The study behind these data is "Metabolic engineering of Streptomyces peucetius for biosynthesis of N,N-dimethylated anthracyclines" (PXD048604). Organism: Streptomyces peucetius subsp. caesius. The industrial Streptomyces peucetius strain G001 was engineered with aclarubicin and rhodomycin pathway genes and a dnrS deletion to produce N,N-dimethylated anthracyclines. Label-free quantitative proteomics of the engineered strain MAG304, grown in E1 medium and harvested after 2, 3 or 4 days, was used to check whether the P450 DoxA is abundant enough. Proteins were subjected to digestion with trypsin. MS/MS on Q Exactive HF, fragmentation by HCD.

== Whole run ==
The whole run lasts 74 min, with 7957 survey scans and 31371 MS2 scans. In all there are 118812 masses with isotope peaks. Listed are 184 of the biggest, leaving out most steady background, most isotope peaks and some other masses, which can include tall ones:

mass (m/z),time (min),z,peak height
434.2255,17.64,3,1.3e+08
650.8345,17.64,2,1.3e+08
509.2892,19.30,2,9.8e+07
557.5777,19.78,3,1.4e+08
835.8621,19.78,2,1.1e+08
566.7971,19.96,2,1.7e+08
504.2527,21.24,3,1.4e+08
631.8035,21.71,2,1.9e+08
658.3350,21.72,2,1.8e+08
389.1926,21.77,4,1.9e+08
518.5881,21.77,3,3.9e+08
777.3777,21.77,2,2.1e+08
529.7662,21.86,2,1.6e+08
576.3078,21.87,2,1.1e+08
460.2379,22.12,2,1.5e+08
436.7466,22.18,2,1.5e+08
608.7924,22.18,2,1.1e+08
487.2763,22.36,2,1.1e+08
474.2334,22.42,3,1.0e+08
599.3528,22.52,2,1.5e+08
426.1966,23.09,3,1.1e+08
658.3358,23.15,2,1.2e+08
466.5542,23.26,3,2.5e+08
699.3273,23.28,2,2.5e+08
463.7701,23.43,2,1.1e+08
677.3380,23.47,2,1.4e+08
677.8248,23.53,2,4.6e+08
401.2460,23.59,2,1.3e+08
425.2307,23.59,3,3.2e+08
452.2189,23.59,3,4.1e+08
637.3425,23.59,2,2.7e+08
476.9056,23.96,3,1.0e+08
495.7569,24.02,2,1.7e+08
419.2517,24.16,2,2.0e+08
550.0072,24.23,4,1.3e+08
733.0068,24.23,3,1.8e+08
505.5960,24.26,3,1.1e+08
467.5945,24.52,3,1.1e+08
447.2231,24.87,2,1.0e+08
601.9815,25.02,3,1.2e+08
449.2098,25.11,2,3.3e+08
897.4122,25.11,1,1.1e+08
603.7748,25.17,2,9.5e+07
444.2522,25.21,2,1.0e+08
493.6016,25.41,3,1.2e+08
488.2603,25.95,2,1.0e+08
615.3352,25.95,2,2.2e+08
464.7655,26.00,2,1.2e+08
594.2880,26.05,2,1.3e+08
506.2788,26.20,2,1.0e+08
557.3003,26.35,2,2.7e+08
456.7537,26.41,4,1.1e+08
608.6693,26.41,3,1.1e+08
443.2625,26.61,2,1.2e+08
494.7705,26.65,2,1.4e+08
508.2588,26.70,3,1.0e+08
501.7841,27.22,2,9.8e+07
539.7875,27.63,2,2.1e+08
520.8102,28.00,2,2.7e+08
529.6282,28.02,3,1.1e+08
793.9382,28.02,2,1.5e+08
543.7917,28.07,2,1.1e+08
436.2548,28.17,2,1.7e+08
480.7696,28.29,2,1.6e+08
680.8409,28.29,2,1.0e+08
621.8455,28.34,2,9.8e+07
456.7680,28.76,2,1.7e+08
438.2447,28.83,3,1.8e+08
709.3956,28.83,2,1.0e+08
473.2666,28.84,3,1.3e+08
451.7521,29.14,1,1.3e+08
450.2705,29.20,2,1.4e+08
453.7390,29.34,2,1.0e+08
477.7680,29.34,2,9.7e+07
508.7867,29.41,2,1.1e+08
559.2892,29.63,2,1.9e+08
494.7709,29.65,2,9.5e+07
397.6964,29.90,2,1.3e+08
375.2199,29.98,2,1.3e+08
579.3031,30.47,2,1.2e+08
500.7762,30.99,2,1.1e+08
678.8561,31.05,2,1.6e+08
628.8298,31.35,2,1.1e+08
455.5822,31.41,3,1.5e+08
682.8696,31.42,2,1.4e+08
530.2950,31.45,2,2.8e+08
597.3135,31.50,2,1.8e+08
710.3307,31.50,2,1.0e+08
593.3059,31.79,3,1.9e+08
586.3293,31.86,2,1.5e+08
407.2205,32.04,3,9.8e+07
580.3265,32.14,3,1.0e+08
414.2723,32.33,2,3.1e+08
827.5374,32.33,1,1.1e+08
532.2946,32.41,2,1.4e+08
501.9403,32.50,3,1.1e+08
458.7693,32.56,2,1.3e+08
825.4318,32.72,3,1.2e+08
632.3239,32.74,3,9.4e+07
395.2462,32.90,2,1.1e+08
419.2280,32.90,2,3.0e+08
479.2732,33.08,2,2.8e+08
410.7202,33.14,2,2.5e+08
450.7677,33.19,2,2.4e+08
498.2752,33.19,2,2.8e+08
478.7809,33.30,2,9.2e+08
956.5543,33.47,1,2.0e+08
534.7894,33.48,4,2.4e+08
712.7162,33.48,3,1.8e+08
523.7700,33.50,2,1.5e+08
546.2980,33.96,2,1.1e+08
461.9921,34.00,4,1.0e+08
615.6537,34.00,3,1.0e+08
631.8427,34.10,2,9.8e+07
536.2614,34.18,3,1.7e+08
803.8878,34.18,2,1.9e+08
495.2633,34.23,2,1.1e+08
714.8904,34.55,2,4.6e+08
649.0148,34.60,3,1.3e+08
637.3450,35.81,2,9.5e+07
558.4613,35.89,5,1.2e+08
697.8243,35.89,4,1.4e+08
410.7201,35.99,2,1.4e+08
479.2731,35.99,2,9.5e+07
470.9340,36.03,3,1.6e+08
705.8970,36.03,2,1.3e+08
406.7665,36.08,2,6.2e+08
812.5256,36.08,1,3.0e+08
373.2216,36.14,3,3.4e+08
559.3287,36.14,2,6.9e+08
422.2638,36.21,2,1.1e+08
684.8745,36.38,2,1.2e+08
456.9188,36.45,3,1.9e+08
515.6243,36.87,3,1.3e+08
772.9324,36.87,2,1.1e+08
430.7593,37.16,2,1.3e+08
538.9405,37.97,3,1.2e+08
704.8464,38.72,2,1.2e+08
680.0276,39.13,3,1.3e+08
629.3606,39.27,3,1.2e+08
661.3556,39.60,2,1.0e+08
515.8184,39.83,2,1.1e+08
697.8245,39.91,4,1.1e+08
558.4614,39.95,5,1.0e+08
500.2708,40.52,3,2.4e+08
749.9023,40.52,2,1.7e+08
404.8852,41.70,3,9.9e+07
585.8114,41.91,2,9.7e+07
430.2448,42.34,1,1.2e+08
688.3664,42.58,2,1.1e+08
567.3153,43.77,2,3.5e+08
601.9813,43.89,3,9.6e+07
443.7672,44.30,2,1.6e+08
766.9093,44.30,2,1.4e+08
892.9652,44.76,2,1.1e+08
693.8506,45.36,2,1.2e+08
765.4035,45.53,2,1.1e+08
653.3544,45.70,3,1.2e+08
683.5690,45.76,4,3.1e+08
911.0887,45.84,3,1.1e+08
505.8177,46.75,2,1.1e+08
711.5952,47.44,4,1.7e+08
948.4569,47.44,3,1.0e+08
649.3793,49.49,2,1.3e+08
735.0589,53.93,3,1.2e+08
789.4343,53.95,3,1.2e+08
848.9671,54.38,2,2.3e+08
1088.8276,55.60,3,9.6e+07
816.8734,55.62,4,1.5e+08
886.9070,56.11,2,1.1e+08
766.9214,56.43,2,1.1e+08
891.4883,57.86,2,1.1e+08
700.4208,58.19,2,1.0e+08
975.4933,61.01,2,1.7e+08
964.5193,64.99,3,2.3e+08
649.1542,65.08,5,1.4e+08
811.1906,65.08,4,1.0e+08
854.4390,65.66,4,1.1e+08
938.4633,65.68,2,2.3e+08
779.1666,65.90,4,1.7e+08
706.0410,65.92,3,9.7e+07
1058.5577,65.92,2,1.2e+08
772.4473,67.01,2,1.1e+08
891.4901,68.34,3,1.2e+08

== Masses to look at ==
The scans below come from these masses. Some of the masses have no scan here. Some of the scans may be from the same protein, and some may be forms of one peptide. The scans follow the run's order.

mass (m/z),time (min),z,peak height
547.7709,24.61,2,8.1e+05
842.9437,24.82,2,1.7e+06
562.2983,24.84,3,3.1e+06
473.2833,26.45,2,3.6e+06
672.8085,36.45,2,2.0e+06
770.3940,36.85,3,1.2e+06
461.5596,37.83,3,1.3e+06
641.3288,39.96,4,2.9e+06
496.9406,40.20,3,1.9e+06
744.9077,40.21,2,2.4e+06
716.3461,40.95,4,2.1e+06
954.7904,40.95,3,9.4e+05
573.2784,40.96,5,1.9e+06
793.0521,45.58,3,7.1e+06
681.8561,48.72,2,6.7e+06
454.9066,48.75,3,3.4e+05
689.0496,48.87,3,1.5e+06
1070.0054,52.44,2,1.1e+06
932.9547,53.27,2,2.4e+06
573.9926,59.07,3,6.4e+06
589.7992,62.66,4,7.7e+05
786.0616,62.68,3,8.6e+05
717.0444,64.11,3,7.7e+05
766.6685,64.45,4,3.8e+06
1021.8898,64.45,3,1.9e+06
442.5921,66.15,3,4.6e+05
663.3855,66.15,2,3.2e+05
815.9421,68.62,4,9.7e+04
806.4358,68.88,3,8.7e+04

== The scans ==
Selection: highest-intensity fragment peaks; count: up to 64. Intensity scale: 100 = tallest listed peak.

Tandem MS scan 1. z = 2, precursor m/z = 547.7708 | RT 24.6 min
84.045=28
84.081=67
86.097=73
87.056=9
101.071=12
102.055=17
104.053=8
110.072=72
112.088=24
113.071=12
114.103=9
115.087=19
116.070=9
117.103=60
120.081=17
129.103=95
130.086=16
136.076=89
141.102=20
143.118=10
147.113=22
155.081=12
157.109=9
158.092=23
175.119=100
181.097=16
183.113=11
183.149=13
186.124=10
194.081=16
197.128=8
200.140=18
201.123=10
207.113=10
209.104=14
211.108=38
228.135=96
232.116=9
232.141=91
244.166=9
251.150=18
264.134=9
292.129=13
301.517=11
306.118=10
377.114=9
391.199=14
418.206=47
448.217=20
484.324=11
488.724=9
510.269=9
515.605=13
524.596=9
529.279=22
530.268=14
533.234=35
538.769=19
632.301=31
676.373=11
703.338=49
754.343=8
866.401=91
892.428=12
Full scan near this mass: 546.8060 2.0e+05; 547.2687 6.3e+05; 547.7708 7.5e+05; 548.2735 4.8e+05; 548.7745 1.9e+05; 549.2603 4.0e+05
Best match: VQYAVDADGR selected as M+1 99%
Peak labels:
y1: 175.12
y2: 232.14
y4: 418.21
y5: 533.23
y6: 632.30
y7: 703.34
y8: 866.40
b2: 228.14
b3: 391.20
y1-18: 157.11
y1-17: 158.09
y9-18^2: 488.72
b2-17: 211.11
a2: 200.14
internal QY-28: 264.13
internal QY: 292.13
Imm-Q-17: 84.05
Imm-Q: 101.07
Imm-R-17: 112.09
Imm-Y: 136.08

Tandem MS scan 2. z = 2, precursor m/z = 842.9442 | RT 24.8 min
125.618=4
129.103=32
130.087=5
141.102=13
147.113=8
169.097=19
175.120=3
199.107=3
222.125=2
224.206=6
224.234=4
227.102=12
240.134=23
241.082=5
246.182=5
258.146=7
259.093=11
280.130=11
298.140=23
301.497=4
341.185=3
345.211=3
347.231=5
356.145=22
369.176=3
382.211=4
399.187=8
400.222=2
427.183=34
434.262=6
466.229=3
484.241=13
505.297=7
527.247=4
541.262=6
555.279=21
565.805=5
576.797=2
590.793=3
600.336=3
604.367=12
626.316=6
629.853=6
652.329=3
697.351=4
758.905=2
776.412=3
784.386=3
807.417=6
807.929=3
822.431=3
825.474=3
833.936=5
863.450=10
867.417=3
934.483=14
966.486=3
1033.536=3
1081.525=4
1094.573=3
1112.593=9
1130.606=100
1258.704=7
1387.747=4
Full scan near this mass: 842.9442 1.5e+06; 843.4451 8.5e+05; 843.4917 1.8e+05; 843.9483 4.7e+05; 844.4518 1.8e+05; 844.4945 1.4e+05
Best match: APEEKPVASGDVASTVK 99%
Peak labels:
y1: 147.11
y2: 246.18
y3: 347.23
y4: 434.26
y5: 505.30
y6: 604.37
y8: 776.41
y9: 863.45
y10: 934.48
y12: 1130.61
y12^2: 565.81
y13: 1258.70
y13^2: 629.85
y14: 1387.75
y15^2: 758.91
y16^2: 807.42
b2: 169.10
b3: 298.14
b4: 427.18
b5: 555.28
b6: 652.33
b8: 822.43
b10: 966.49
b11: 1081.53
b11^2: 541.26
b12^2: 590.79
b13^2: 626.32
y1-18: 129.10
y1-17: 130.09
y12-18: 1112.59
b3-18: 280.13
a2: 141.10
a4: 399.19
prec-18^2: 833.94
internal PE-28: 199.11
internal PE: 227.10
internal EK-18: 240.13
internal EE-18: 241.08
internal EK: 258.15
internal EE: 259.09
internal PEE: 356.15
internal PEEK: 484.24
internal PVASGD: 527.25

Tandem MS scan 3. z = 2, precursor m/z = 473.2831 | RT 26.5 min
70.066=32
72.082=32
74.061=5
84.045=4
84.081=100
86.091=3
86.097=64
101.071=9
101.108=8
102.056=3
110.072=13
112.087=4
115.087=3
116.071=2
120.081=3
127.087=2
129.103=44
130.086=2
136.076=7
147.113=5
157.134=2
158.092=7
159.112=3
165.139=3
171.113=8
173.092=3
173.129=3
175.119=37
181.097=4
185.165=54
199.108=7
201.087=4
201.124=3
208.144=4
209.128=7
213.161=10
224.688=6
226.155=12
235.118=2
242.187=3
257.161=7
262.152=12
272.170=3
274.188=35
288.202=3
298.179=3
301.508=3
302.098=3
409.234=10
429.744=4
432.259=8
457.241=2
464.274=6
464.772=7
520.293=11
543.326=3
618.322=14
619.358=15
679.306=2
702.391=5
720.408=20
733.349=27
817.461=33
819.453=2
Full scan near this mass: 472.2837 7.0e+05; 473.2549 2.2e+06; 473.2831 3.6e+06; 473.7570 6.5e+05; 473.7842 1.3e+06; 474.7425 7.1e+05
Best match: KPTVTMLR 99%
Source protein: Iron-siderophore ABC transporter substrate-binding protein (OGH68_10130, A0ABY6I4B6)
Peak labels:
y1: 175.12
y2: 288.20
y4: 520.29
y5: 619.36
y6: 720.41
y7: 817.46
y7^2: 409.23
b2: 226.16
y1-17: 158.09
y6-18: 702.39
b2-18: 208.14
b2-17: 209.13
a1: 101.11
prec-18^2: 464.27
prec-17^2: 464.77
internal PT-28: 171.11
internal TV-28: 173.13
internal PT-18: 181.10
internal PT: 199.11
internal TV: 201.12
Imm-P: 70.07
Imm-V: 72.08
Imm-T: 74.06
Imm-K-17: 84.08
Imm-L/I: 86.10
Imm-R-17: 112.09

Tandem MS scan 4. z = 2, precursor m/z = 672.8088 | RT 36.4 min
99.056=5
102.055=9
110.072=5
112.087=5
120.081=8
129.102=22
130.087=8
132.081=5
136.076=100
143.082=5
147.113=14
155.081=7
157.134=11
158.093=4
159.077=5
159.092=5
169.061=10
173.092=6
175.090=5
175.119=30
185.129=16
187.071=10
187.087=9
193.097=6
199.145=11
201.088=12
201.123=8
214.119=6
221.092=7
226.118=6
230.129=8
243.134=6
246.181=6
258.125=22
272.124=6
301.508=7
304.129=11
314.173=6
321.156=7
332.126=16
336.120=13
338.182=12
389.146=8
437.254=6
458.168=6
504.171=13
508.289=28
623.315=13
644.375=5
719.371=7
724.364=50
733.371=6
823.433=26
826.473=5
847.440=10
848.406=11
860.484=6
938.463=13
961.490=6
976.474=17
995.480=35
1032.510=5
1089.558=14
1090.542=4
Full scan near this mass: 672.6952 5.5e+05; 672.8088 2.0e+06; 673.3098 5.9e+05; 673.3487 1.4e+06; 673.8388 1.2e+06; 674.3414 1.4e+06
Best match: EGYGDVTDAVYR 99%
Source protein: Uncharacterized protein (OGH68_15760, A0ABY6IHN1)
Peak labels:
y1: 175.12
y2: 338.18
y3: 437.25
y4: 508.29
y5: 623.32
y6: 724.36
y7: 823.43
y8: 938.46
y9: 995.48
b2: 187.07
y1-17: 158.09
y2-17: 321.16
b2-18: 169.06
b3-18: 332.13
b4-18: 389.15
b5-18: 504.17
a1: 102.06
a2: 159.08
internal GY-28: 193.10
internal VT: 201.12
internal GY: 221.09
internal GDV: 272.12
internal YGD: 336.12
Imm-R-17: 112.09
Imm-Y: 136.08
Probably mixed in: LAEALDGDAELTK, charge 2, m/z 673.35; its peaks: y1 147.11, b2 185.13, b3 314.17, y7 733.37, y8 848.41, y9 961.49

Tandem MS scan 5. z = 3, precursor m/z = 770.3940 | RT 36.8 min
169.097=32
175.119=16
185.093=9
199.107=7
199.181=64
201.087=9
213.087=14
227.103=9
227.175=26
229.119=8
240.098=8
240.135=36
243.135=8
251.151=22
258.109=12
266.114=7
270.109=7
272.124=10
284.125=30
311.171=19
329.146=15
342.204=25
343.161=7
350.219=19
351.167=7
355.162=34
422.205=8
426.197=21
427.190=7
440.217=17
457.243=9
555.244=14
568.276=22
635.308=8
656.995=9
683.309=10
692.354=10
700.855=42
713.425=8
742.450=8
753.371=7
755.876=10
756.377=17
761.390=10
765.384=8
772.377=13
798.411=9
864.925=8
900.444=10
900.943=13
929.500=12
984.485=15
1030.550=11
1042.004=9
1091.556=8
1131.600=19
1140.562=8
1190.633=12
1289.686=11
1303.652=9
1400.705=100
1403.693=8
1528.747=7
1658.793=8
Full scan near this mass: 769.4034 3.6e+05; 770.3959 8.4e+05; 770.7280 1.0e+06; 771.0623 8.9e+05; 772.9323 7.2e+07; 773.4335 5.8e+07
Best match: ILDPAAAEQPGDTTSERPAKEL 99%
Peak labels:
y6: 713.43
y8: 929.50
y9: 1030.55
y10: 1131.60
y12: 1303.65
y13: 1400.71
y13^2: 700.86
y14: 1528.75
y16^2: 864.93
y17^2: 900.44
y19^2: 984.49
y20^2: 1042.00
b2: 227.18
b3: 342.20
y2-18: 243.14
y14-18^2: 755.88
y14-17^2: 756.38
a2: 199.18
internal PA: 169.10
internal DP-28: 185.09
internal AE: 201.09
internal DP: 213.09
internal LD: 229.12
internal EQ-18: 240.10
internal PAA: 240.14
internal EQ: 258.11
internal PGD: 270.11
internal AAE: 272.12
internal DPA: 284.13
internal PAAA: 311.17
internal AEQ: 329.15
internal AAAE: 343.16
internal EQP: 355.16
internal AEQP: 426.20
internal PAAAE: 440.22
internal PAAAEQ: 568.28
y17^2 iso1: 900.94

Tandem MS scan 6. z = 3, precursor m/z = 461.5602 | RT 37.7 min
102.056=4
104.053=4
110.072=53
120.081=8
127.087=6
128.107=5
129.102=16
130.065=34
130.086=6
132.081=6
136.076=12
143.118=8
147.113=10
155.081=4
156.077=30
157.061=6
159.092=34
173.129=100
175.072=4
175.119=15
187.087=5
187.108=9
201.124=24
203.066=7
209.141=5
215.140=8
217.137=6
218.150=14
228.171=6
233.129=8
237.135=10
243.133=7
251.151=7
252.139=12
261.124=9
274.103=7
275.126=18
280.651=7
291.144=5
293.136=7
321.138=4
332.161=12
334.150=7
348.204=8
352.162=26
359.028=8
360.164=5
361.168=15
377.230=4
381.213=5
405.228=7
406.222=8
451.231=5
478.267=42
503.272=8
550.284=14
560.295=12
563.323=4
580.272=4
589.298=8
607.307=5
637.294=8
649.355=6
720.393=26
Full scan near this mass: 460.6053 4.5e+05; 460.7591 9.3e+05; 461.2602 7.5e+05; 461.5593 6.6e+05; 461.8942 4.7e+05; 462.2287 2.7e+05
Best match: DVHVEGWGPLHH 99%
Peak labels:
y1: 156.08
y2: 293.14
y3: 406.22
y4: 503.27
y4^2: 252.14
y5: 560.30
y5^2: 280.65
b3: 352.16
b4: 451.23
b5: 580.27
b6: 637.29
y2-18: 275.13
b3-18: 334.15
a2: 187.11
internal PLH: 348.20
internal GPLH: 405.23
Imm-E: 102.06
Imm-H: 110.07
Imm-W: 159.09

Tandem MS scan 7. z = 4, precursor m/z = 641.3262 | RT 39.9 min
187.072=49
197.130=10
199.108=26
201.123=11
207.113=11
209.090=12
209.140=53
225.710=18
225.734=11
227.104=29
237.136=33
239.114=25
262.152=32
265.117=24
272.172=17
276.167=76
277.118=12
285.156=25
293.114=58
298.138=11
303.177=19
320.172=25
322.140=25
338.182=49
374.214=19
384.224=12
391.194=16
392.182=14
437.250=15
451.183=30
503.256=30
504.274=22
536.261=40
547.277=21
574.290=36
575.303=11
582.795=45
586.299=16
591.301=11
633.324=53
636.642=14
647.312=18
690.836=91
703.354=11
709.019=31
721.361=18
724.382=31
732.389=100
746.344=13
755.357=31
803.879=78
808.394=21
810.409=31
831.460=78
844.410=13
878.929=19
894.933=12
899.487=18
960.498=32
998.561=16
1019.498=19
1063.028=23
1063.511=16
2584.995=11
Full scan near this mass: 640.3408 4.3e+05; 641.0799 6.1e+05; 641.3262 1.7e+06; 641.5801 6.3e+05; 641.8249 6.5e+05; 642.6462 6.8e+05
Best match: VTHVPAEAHGDERGALLSFAEAQR selected as M+1 35%
Peak labels:
y2: 303.18
y3: 374.21
y4: 503.26
y5: 574.29
y6: 721.36
y7: 808.39
y13^2: 724.38
y15^2: 810.41
y16^3: 586.30
y20^2: 1063.03
y20^3: 709.02
b2: 201.12
b3: 338.18
b4: 437.25
y6-18: 703.35
b3-18: 320.17
b15-18^2: 755.36
internal PAE: 298.14

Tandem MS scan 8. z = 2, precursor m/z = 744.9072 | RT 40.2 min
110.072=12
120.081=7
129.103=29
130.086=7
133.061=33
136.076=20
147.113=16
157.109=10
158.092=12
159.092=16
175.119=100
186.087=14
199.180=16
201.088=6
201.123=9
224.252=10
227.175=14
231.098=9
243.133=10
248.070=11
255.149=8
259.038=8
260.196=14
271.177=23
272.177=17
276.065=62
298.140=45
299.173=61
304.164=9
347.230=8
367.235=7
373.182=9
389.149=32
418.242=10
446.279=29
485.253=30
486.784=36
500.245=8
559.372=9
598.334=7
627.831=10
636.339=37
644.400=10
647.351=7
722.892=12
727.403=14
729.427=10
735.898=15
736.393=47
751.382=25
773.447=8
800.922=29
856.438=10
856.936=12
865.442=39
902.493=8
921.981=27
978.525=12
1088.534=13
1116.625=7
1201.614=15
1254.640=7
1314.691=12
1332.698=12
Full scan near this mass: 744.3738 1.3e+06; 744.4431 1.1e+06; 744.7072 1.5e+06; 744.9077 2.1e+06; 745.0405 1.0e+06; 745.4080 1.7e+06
Best match: RSETLEETAALIR 99%
Peak labels:
y1: 175.12
y6: 644.40
y7: 773.45
y8: 902.49
y10: 1116.63
y12: 1332.70
b3: 373.18
b10: 1088.53
b11: 1201.61
b12: 1314.69
y1-18: 157.11
y1-17: 158.09
y2-17: 271.18
b9-18^2: 500.25
prec-18^2: 735.90
prec-17^2: 736.39

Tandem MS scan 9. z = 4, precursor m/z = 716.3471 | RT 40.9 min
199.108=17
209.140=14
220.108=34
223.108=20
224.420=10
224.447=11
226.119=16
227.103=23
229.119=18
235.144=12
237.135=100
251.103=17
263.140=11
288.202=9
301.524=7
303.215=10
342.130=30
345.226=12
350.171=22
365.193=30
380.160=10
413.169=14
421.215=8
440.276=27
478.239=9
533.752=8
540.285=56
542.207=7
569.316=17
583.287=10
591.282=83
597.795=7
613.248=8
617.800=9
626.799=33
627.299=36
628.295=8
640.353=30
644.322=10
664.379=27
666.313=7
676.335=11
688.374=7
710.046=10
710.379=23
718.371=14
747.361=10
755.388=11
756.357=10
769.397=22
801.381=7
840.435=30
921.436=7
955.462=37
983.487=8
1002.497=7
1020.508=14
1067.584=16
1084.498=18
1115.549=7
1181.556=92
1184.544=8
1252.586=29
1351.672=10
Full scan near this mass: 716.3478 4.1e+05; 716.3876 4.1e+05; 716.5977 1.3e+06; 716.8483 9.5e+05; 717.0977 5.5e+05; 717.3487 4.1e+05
Best match: VHQFDKVEMFSYVAPEDAEAEHKR 99%
Peak labels:
y2: 303.22
y3: 440.28
y4: 569.32
y5: 640.35
y6: 769.40
y7: 840.44
y8: 955.46
y8^2: 478.24
y9: 1084.50
y10: 1181.56
y10^2: 591.28
y11: 1252.59
y11^2: 626.80
y12: 1351.67
y12^2: 676.34
y14^2: 801.38
b2: 237.14
b3: 365.19
b5: 627.30
b6: 755.39
b8: 983.49
b12^2: 756.36
y9-18^2: 533.75
y11-18^2: 617.80
b11-17^2: 666.31
b12-18^2: 747.36
a2: 209.14
internal PE-28: 199.11
internal SY-28: 223.11
internal PE: 227.10
internal VE: 229.12
internal YV-28: 235.14
internal SY: 251.10
internal YV: 263.14
internal PED: 342.13
internal SYV: 350.17
internal APED: 413.17
internal PEDAE: 542.21
internal PEDAEA: 613.25

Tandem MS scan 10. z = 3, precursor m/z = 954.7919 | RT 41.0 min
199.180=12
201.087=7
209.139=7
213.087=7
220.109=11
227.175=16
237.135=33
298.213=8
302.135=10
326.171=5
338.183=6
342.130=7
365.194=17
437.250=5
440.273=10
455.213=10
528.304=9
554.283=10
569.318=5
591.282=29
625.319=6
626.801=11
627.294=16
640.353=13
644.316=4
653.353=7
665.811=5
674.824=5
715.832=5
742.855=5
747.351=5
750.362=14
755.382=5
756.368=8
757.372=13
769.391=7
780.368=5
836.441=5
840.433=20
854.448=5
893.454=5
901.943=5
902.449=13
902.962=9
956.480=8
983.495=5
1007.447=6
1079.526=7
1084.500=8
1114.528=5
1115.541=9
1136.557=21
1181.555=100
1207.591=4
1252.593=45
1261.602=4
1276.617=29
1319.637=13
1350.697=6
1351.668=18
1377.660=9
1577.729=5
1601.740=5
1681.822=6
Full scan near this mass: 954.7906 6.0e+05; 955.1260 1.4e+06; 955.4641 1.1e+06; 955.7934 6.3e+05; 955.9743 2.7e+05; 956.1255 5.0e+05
The same neutral mass as scan 9, at another charge and at about the same time. Recurring here: that scan's y6, y7, y9, y10, y10^2, y11, y11^2 and y12.
Best match: VHQFDKVEMFSYVAPEDAEAEHKR 99%
Peak labels:
y3: 440.27
y4: 569.32
y5: 640.35
y6: 769.39
y7: 840.43
y9: 1084.50
y10: 1181.56
y10^2: 591.28
y11: 1252.59
y11^2: 626.80
y12: 1351.67
y14: 1601.74
b2: 237.14
b3: 365.19
b5: 627.29
b6: 755.38
b7: 854.45
b8: 983.50
b9: 1114.53
b10: 1261.60
b11^2: 674.82
b14: 1681.82
b7-18: 836.44
b11-18^2: 665.81
b12-18^2: 747.35
a2: 209.14
internal AE: 201.09
internal PED: 342.13

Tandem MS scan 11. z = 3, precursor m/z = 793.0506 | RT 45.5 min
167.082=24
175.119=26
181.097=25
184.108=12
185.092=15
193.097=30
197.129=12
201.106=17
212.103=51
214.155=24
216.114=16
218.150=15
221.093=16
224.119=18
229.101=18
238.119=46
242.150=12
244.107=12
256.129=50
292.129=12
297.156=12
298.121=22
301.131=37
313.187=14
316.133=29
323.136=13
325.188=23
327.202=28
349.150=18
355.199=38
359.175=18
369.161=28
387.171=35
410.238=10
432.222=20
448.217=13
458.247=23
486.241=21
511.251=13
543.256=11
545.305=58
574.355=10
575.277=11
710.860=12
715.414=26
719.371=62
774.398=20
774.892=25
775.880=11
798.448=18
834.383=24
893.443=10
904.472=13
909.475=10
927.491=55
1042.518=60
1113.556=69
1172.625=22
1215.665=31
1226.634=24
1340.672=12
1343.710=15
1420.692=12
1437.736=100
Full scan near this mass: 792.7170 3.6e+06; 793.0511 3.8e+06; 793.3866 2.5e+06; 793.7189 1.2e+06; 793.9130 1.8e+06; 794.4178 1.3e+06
Best match: unassigned

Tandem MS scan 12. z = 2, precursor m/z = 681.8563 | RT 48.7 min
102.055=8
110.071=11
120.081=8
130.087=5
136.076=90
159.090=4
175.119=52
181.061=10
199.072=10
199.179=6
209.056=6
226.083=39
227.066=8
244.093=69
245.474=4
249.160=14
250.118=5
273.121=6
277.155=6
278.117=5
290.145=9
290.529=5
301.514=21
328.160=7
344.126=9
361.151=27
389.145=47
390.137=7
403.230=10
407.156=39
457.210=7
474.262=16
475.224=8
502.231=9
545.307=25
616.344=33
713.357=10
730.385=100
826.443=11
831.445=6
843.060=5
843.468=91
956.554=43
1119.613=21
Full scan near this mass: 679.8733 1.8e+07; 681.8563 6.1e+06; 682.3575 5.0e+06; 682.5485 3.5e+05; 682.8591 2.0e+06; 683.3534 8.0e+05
Best match: ENYLLNAAALDR 99%
Source protein: Iron-siderophore ABC transporter substrate-binding protein (OGH68_10130, A0ABY6I4B6)
Peak labels:
y1: 175.12
y2: 290.15
y3: 403.23
y4: 474.26
y5: 545.31
y6: 616.34
y7: 730.39
y8: 843.47
y9: 956.55
y10: 1119.61
b2: 244.09
b3: 407.16
y2-17: 273.12
y7-17: 713.36
y8-17: 826.44
b2-18: 226.08
b2-17: 227.07
b3-18: 389.15
b4-18: 502.23
a1: 102.06
internal YL-28: 249.16
internal YL: 277.16
internal NAAA: 328.16
Imm-Y: 136.08

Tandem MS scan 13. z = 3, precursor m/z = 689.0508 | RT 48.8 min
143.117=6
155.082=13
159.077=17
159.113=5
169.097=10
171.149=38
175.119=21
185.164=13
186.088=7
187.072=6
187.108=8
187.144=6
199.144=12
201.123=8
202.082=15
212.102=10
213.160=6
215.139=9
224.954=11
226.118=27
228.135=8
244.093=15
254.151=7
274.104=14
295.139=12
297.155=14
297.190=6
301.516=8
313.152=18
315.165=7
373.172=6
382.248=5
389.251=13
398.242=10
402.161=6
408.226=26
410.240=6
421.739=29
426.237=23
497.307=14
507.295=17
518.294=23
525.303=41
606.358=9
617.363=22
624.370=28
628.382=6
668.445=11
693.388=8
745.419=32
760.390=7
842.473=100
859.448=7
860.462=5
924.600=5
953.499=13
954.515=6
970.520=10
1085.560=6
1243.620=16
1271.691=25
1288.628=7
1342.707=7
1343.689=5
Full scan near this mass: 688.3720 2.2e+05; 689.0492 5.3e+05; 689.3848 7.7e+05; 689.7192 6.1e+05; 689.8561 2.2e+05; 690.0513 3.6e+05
Best match: VVPGGTLVVSADQPGAVELTR 99%
Peak labels:
y1: 175.12
y3: 389.25
y4: 518.29
y5: 617.36
y7: 745.42
y8: 842.47
y8^2: 421.74
y9: 970.52
y10: 1085.56
y12: 1243.62
y13: 1342.71
b2: 199.14
b5: 410.24
b7: 624.37
y9-17: 953.50
b7-18: 606.36
a2: 171.15
internal PG: 155.08
internal GT: 159.08
internal VS-28: 159.11
internal VS-18: 169.10
internal LV-28: 185.16
internal AD: 187.07
internal VS: 187.11
internal TL-28: 187.14
internal PGG: 212.10
internal LV: 213.16
internal TL: 215.14
internal QP: 226.12
internal GAV: 228.14
internal DQ: 244.09
internal VPG: 254.15
internal SAD: 274.10
internal PGGT: 313.15
internal VSAD: 373.17
internal SADQ: 402.16
internal PGGTL: 426.24
internal PGGTLV: 525.30

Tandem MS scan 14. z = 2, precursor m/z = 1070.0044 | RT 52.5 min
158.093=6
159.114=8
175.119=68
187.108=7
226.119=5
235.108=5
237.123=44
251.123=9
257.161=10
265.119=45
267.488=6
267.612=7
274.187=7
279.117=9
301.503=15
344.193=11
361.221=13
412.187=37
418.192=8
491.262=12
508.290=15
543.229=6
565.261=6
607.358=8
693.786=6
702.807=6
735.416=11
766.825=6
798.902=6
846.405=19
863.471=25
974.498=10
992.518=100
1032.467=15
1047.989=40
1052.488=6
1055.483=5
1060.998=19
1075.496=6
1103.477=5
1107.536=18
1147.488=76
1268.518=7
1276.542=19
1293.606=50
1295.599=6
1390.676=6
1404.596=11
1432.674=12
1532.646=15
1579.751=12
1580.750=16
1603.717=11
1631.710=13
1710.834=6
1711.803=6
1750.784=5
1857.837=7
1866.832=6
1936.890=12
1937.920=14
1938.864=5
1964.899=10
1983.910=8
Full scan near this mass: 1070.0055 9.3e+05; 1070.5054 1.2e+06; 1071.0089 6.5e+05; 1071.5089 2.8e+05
Best match: unidentified

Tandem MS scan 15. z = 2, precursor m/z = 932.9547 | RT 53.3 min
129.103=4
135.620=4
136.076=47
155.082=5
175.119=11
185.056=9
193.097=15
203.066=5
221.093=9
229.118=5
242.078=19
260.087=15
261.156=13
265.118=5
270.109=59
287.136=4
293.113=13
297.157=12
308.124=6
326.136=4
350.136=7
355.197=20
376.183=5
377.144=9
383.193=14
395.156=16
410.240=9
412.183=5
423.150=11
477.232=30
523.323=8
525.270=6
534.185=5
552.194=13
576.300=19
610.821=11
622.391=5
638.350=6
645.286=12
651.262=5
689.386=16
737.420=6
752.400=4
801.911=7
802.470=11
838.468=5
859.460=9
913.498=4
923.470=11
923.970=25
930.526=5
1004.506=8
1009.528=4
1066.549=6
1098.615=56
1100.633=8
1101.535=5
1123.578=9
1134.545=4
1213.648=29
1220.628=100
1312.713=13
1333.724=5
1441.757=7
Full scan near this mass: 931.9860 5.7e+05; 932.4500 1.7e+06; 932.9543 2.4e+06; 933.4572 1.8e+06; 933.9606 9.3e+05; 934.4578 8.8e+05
Best match: FDPGDLPGGGSLSVEYVR 90%
Peak labels:
y1: 175.12
y6: 752.40
y9: 1009.53
y10: 1066.55
y11: 1123.58
y12: 1220.63
y12^2: 610.82
y13: 1333.72
y16^2: 801.91
b6: 645.29
y10-17^2: 525.27
prec-18^2: 923.97
internal DPG: 270.11
internal PGDL: 383.19
Imm-Y: 136.08

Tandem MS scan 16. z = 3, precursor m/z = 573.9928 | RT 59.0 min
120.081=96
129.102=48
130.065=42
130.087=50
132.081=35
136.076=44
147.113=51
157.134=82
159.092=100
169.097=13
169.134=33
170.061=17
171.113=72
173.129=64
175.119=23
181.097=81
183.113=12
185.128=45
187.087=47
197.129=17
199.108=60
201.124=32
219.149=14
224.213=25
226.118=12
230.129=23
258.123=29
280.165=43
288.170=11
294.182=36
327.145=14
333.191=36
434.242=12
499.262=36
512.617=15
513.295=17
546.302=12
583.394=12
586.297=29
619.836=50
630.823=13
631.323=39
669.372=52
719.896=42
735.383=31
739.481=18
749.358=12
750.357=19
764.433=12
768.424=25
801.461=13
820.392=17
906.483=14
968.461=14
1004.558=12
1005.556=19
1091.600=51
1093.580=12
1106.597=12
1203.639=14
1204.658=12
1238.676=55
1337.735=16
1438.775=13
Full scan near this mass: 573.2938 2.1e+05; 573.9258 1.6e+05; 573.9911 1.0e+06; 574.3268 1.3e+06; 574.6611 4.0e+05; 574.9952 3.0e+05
Best match: IAPTVFSLRPGFTWK 70% / IAPTVFSIRPGFTWK 25%
Source protein: Iron-siderophore ABC transporter substrate-binding protein (OGH68_10130, A0ABY6I4B6)
Peak labels (first sequence):
y1: 147.11
y2: 333.19
y3: 434.24
y6: 735.38
y8: 1004.56
y9: 1091.60
y9^2: 546.30
y10: 1238.68
y10^2: 619.84
y11: 1337.74
y11^2: 669.37
y12: 1438.78
y12^2: 719.90
y13^2: 768.42
y13^3: 512.62
b2: 185.13
y1-18: 129.10
y1-17: 130.09
a2: 157.13
internal AP: 169.10
internal PT-28: 171.11
internal TV-28: 173.13
internal PT-18: 181.10
internal TV-18: 183.11
internal PT: 199.11
internal TV: 201.12
Imm-F: 120.08
Imm-W: 159.09

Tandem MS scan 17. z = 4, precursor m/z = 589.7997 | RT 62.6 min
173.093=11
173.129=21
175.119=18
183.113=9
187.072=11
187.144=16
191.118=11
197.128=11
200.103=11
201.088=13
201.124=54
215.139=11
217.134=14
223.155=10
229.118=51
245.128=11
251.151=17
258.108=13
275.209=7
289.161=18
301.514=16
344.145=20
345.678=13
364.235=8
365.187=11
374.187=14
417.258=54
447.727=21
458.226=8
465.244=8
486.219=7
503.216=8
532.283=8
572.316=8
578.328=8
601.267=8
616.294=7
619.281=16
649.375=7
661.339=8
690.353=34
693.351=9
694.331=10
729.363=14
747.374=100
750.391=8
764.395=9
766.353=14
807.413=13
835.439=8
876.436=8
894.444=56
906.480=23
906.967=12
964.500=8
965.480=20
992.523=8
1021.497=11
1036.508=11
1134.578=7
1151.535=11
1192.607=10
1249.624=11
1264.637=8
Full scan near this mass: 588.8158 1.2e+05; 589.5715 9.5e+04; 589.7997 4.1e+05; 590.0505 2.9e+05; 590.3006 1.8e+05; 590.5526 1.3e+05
Best match: AGAEWLHLVDLDAAFGTGDNRK 90%
Peak labels:
y3: 417.26
y4: 532.28
y6: 690.35
y6^2: 345.68
y7: 747.37
y7^2: 374.19
y8: 894.44
y8^2: 447.73
y9: 965.48
y10: 1036.51
y11: 1151.54
y12: 1264.64
b3: 200.10
y7-18: 729.36
y7-18^2: 365.19
y8-18: 876.44
internal GAE: 258.11
internal DLD: 344.15
internal LHL: 364.24
internal HLVD: 465.24

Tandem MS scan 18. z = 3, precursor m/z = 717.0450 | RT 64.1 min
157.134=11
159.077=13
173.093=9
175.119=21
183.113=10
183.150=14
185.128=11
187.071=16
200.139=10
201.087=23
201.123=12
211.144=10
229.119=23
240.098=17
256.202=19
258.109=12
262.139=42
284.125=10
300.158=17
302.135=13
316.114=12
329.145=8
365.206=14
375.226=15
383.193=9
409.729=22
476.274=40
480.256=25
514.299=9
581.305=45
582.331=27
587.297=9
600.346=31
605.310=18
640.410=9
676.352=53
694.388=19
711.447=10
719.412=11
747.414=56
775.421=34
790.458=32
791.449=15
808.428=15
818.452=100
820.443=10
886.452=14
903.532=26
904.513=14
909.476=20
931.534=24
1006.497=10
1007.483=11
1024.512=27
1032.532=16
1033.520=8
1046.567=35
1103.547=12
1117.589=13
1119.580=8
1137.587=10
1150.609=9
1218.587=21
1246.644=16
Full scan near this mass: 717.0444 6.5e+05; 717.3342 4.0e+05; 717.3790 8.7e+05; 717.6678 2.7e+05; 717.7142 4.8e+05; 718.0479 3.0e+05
Best match: RTLAGTFAIDAEQVAETIDK 99%
Peak labels:
y2: 262.14
y3: 375.23
y4: 476.27
y5: 605.31
y6: 676.35
y7: 775.42
y9: 1032.53
y10: 1103.55
y11: 1218.59
b6: 600.35
b7: 747.41
b8: 818.45
b8^2: 409.73
b9: 931.53
b10: 1046.57
b11: 1117.59
b12: 1246.64
y5-18: 587.30
y8-17: 886.45
b6-18: 582.33
b7-18^2: 365.21
a8: 790.46
internal LA-28: 157.13
internal GT: 159.08
internal AE-28: 173.09
internal LA: 185.13
internal DA: 187.07
internal AE: 201.09
internal ID-28: 201.12
internal ID: 229.12
internal EQ-18: 240.10
internal EQ: 258.11
internal AET-18: 284.13
internal AID: 300.16
internal AET: 302.14
internal DAE: 316.11
internal AEQ: 329.15

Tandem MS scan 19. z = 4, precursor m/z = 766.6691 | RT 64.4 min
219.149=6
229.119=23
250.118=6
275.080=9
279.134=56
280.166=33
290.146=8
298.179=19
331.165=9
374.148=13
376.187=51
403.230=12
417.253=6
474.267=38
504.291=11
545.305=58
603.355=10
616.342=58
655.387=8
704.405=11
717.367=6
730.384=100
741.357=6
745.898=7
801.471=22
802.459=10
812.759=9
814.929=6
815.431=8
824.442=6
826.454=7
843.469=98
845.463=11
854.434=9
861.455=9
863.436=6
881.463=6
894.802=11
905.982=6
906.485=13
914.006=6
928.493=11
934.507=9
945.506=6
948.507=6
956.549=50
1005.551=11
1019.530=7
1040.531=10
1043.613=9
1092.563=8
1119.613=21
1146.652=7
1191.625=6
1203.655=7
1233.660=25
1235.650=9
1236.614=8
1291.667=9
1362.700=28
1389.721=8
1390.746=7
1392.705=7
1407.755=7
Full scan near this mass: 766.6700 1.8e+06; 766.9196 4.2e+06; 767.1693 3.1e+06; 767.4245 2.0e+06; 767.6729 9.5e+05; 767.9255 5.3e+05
Relative to scan 12, this peptide measures about 1700.95 Da heavier. The peaks in common include that scan's y3, y4, y5, y6, y7, y8, y9 and y10.
Best match: IAPTVFSLRPGFTWKENYLLNAAALDR 70% / IAPTVFSIRPGFTWKENYLLNAAALDR 25%
Source protein: Iron-siderophore ABC transporter substrate-binding protein (OGH68_10130, A0ABY6I4B6)
Peak labels (first sequence):
y2: 290.15
y3: 403.23
y4: 474.27
y5: 545.31
y6: 616.34
y7: 730.38
y8: 843.47
y9: 956.55
y10: 1119.61
y11: 1233.66
y12: 1362.70
y13^2: 745.90
y22^3: 861.46
internal LD: 229.12
internal FSLR: 504.29
internal PGFTWK: 717.37

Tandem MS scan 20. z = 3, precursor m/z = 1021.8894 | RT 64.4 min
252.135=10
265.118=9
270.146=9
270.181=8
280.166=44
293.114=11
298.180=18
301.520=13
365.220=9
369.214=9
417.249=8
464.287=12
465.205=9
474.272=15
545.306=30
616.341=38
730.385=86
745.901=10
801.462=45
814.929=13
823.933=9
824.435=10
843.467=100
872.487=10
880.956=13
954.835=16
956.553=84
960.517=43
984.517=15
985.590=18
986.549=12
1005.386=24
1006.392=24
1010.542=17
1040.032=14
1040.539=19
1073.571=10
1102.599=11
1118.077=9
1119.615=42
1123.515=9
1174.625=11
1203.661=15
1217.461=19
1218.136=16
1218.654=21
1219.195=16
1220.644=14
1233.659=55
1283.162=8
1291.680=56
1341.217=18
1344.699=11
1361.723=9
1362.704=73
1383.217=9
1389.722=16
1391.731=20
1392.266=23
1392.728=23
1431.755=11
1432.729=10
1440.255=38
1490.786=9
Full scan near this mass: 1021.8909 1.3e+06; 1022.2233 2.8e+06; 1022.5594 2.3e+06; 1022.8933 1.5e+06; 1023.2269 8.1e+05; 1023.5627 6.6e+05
Relative to scan 12, this peptide measures about 1700.95 Da heavier. Recurring here: that scan's y4, y5, y6, y7, y8, y9 and y10.
Best match: IAPTVFSLRPGFTWKENYLLNAAALDR 70% / IAPTVFSIRPGFTWKENYLLNAAALDR 25%
Source protein: Iron-siderophore ABC transporter substrate-binding protein (OGH68_10130, A0ABY6I4B6)
Peak labels (first sequence):
y4: 474.27
y5: 545.31
y6: 616.34
y7: 730.39
y8: 843.47
y9: 956.55
y10: 1119.62
y11: 1233.66
y12: 1362.70
y13: 1490.79
y13^2: 745.90
y18^2: 1040.03
y19^2: 1118.08
y20^2: 1174.63
y21^2: 1218.14
y22^2: 1291.68
y23^2: 1341.22
y24^2: 1391.73
y25^2: 1440.26
y25^3: 960.52
b9: 985.59
y10-17: 1102.60
y12-18: 1344.70
y15-17^2: 880.96
y22-17^2: 1283.16
y24-17^2: 1383.22
y25-17^2: 1431.76
b4-18: 365.22
b5-18: 464.29
internal APT-18: 252.14
internal APT: 270.15
internal APTV: 369.21
y18^2 iso1: 1040.54

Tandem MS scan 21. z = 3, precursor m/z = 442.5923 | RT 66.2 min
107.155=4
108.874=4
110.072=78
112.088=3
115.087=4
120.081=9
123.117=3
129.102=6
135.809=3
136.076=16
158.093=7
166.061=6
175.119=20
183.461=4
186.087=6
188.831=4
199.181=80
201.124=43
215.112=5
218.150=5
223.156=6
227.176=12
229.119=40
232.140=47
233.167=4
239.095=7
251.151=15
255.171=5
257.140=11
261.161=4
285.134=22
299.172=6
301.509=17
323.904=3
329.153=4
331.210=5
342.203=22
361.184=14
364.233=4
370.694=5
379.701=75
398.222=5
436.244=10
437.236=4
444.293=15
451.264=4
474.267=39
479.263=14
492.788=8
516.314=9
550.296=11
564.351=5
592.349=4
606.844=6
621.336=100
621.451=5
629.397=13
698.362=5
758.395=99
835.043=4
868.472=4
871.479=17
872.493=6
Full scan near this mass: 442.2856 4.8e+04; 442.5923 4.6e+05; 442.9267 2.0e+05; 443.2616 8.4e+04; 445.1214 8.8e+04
Best match: LLDLIHFLEGR 99%
Peak labels:
y1: 175.12
y2: 232.14
y3: 361.18
y4: 474.27
y5: 621.34
y6: 758.40
y6^2: 379.70
y7: 871.48
y7^2: 436.24
y8^2: 492.79
y9^2: 550.30
y10^2: 606.84
b2: 227.18
b3: 342.20
y1-17: 158.09
y2-17: 215.11
y6-18^2: 370.69
a2: 199.18
internal LD-28: 201.12
internal IH-28: 223.16
internal LD: 229.12
internal FL-28: 233.17
internal IH: 251.15
internal HF-28: 257.14
internal FL: 261.16
internal HF: 285.13
internal LIH: 364.23
internal IHF: 398.22
internal DLIH: 479.26
Imm-H: 110.07
Imm-R-17: 112.09
Imm-F: 120.08

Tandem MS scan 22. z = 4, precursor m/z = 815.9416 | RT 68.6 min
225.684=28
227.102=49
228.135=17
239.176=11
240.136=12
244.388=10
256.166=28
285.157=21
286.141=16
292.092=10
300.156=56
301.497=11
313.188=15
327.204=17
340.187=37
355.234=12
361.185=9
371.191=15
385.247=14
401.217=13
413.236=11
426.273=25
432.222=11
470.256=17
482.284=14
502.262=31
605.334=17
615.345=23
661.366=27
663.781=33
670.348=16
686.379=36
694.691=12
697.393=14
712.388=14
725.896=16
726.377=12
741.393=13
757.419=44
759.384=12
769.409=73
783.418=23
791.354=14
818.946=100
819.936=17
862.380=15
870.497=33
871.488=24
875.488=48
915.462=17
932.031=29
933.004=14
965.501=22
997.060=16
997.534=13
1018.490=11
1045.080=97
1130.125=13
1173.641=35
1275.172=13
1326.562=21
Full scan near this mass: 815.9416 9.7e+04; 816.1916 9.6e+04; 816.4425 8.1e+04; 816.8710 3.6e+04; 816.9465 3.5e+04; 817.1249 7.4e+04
Best match: ALDIGLEAMSGLPELIVSELSRPGLSEIGHR selected as M+1 99%
Peak labels:
y4: 482.28
y9: 965.50
y12^2: 661.37
y13^2: 725.90
y14^2: 769.41
y15^2: 818.95
y16^2: 875.49
y17^2: 932.03
y19^2: 1045.08
y21^2: 1130.13
y22^2: 1173.64
b3: 300.16
b4: 413.24
b5: 470.26
b7: 712.39
b8: 783.42
a4: 385.25
internal PE: 227.10
internal DIG: 286.14
internal LPE: 340.19
internal GLEA: 371.19

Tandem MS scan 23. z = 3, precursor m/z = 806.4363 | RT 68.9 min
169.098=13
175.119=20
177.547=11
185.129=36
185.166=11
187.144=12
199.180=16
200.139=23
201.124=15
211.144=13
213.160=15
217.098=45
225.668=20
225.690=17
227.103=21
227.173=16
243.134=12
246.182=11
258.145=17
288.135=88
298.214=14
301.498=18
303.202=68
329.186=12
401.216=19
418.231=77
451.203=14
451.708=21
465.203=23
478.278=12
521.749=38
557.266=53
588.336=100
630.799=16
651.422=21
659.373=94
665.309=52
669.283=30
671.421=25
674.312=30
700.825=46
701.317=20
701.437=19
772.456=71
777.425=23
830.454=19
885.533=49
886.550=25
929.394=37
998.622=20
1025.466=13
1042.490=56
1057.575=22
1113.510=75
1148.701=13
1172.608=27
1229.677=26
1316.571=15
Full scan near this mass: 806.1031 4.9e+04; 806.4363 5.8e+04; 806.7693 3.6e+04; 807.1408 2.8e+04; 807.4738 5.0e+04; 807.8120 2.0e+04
Best match: unassigned

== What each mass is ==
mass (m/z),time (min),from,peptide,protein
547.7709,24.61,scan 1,VQYAVDADGR selected as M+1,-
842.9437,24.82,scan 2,APEEKPVASGDVASTVK,-
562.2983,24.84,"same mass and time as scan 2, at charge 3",APEEKPVASGDVASTVK,-
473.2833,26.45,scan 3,KPTVTMLR,Iron-siderophore ABC transporter substrate-binding protein (A0ABY6I4B6)
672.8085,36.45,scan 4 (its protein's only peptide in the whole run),EGYGDVTDAVYR,Uncharacterized protein (A0ABY6IHN1) (rests on one peptide)
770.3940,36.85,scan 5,ILDPAAAEQPGDTTSERPAKEL,-
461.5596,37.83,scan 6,DVHVEGWGPLHH,-
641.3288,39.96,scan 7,VTHVPAEAHGDERGALLSFAEAQR selected as M+1 (only a guess),-
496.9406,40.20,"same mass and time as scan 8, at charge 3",RSETLEETAALIR,-
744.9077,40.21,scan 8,RSETLEETAALIR,-
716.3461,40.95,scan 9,VHQFDKVEMFSYVAPEDAEAEHKR,-
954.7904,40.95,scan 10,VHQFDKVEMFSYVAPEDAEAEHKR,-
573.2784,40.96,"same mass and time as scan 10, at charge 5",VHQFDKVEMFSYVAPEDAEAEHKR,-
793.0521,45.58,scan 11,not assigned,-
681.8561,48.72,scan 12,ENYLLNAAALDR,Iron-siderophore ABC transporter substrate-binding protein (A0ABY6I4B6)
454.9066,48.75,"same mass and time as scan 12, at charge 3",ENYLLNAAALDR,Iron-siderophore ABC transporter substrate-binding protein (A0ABY6I4B6)
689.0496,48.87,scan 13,VVPGGTLVVSADQPGAVELTR,-
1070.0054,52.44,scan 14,not assigned,-
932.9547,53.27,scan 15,FDPGDLPGGGSLSVEYVR,-
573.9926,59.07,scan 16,IAPTVFSLRPGFTWK (I or L uncertain),Iron-siderophore ABC transporter substrate-binding protein (A0ABY6I4B6)
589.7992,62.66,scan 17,AGAEWLHLVDLDAAFGTGDNRK,-
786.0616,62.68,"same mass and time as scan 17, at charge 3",AGAEWLHLVDLDAAFGTGDNRK,-
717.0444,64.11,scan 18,RTLAGTFAIDAEQVAETIDK,-
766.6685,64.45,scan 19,IAPTVFSLRPGFTWKENYLLNAAALDR (I or L uncertain),Iron-siderophore ABC transporter substrate-binding protein (A0ABY6I4B6)
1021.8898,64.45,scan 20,IAPTVFSLRPGFTWKENYLLNAAALDR (I or L uncertain),Iron-siderophore ABC transporter substrate-binding protein (A0ABY6I4B6)
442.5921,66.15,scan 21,LLDLIHFLEGR,-
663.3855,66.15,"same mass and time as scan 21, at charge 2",LLDLIHFLEGR,-
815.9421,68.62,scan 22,ALDIGLEAMSGLPELIVSELSRPGLSEIGHR selected as M+1,-
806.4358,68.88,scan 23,not assigned,-

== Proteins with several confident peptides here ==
- Scans 3, 12, 16, 19 and 20: 4 peptides of Iron-siderophore ABC transporter substrate-binding protein (OGH68_10130, A0ABY6I4B6). These scans cover residues 171-197 and 223-230 of its 345 residues.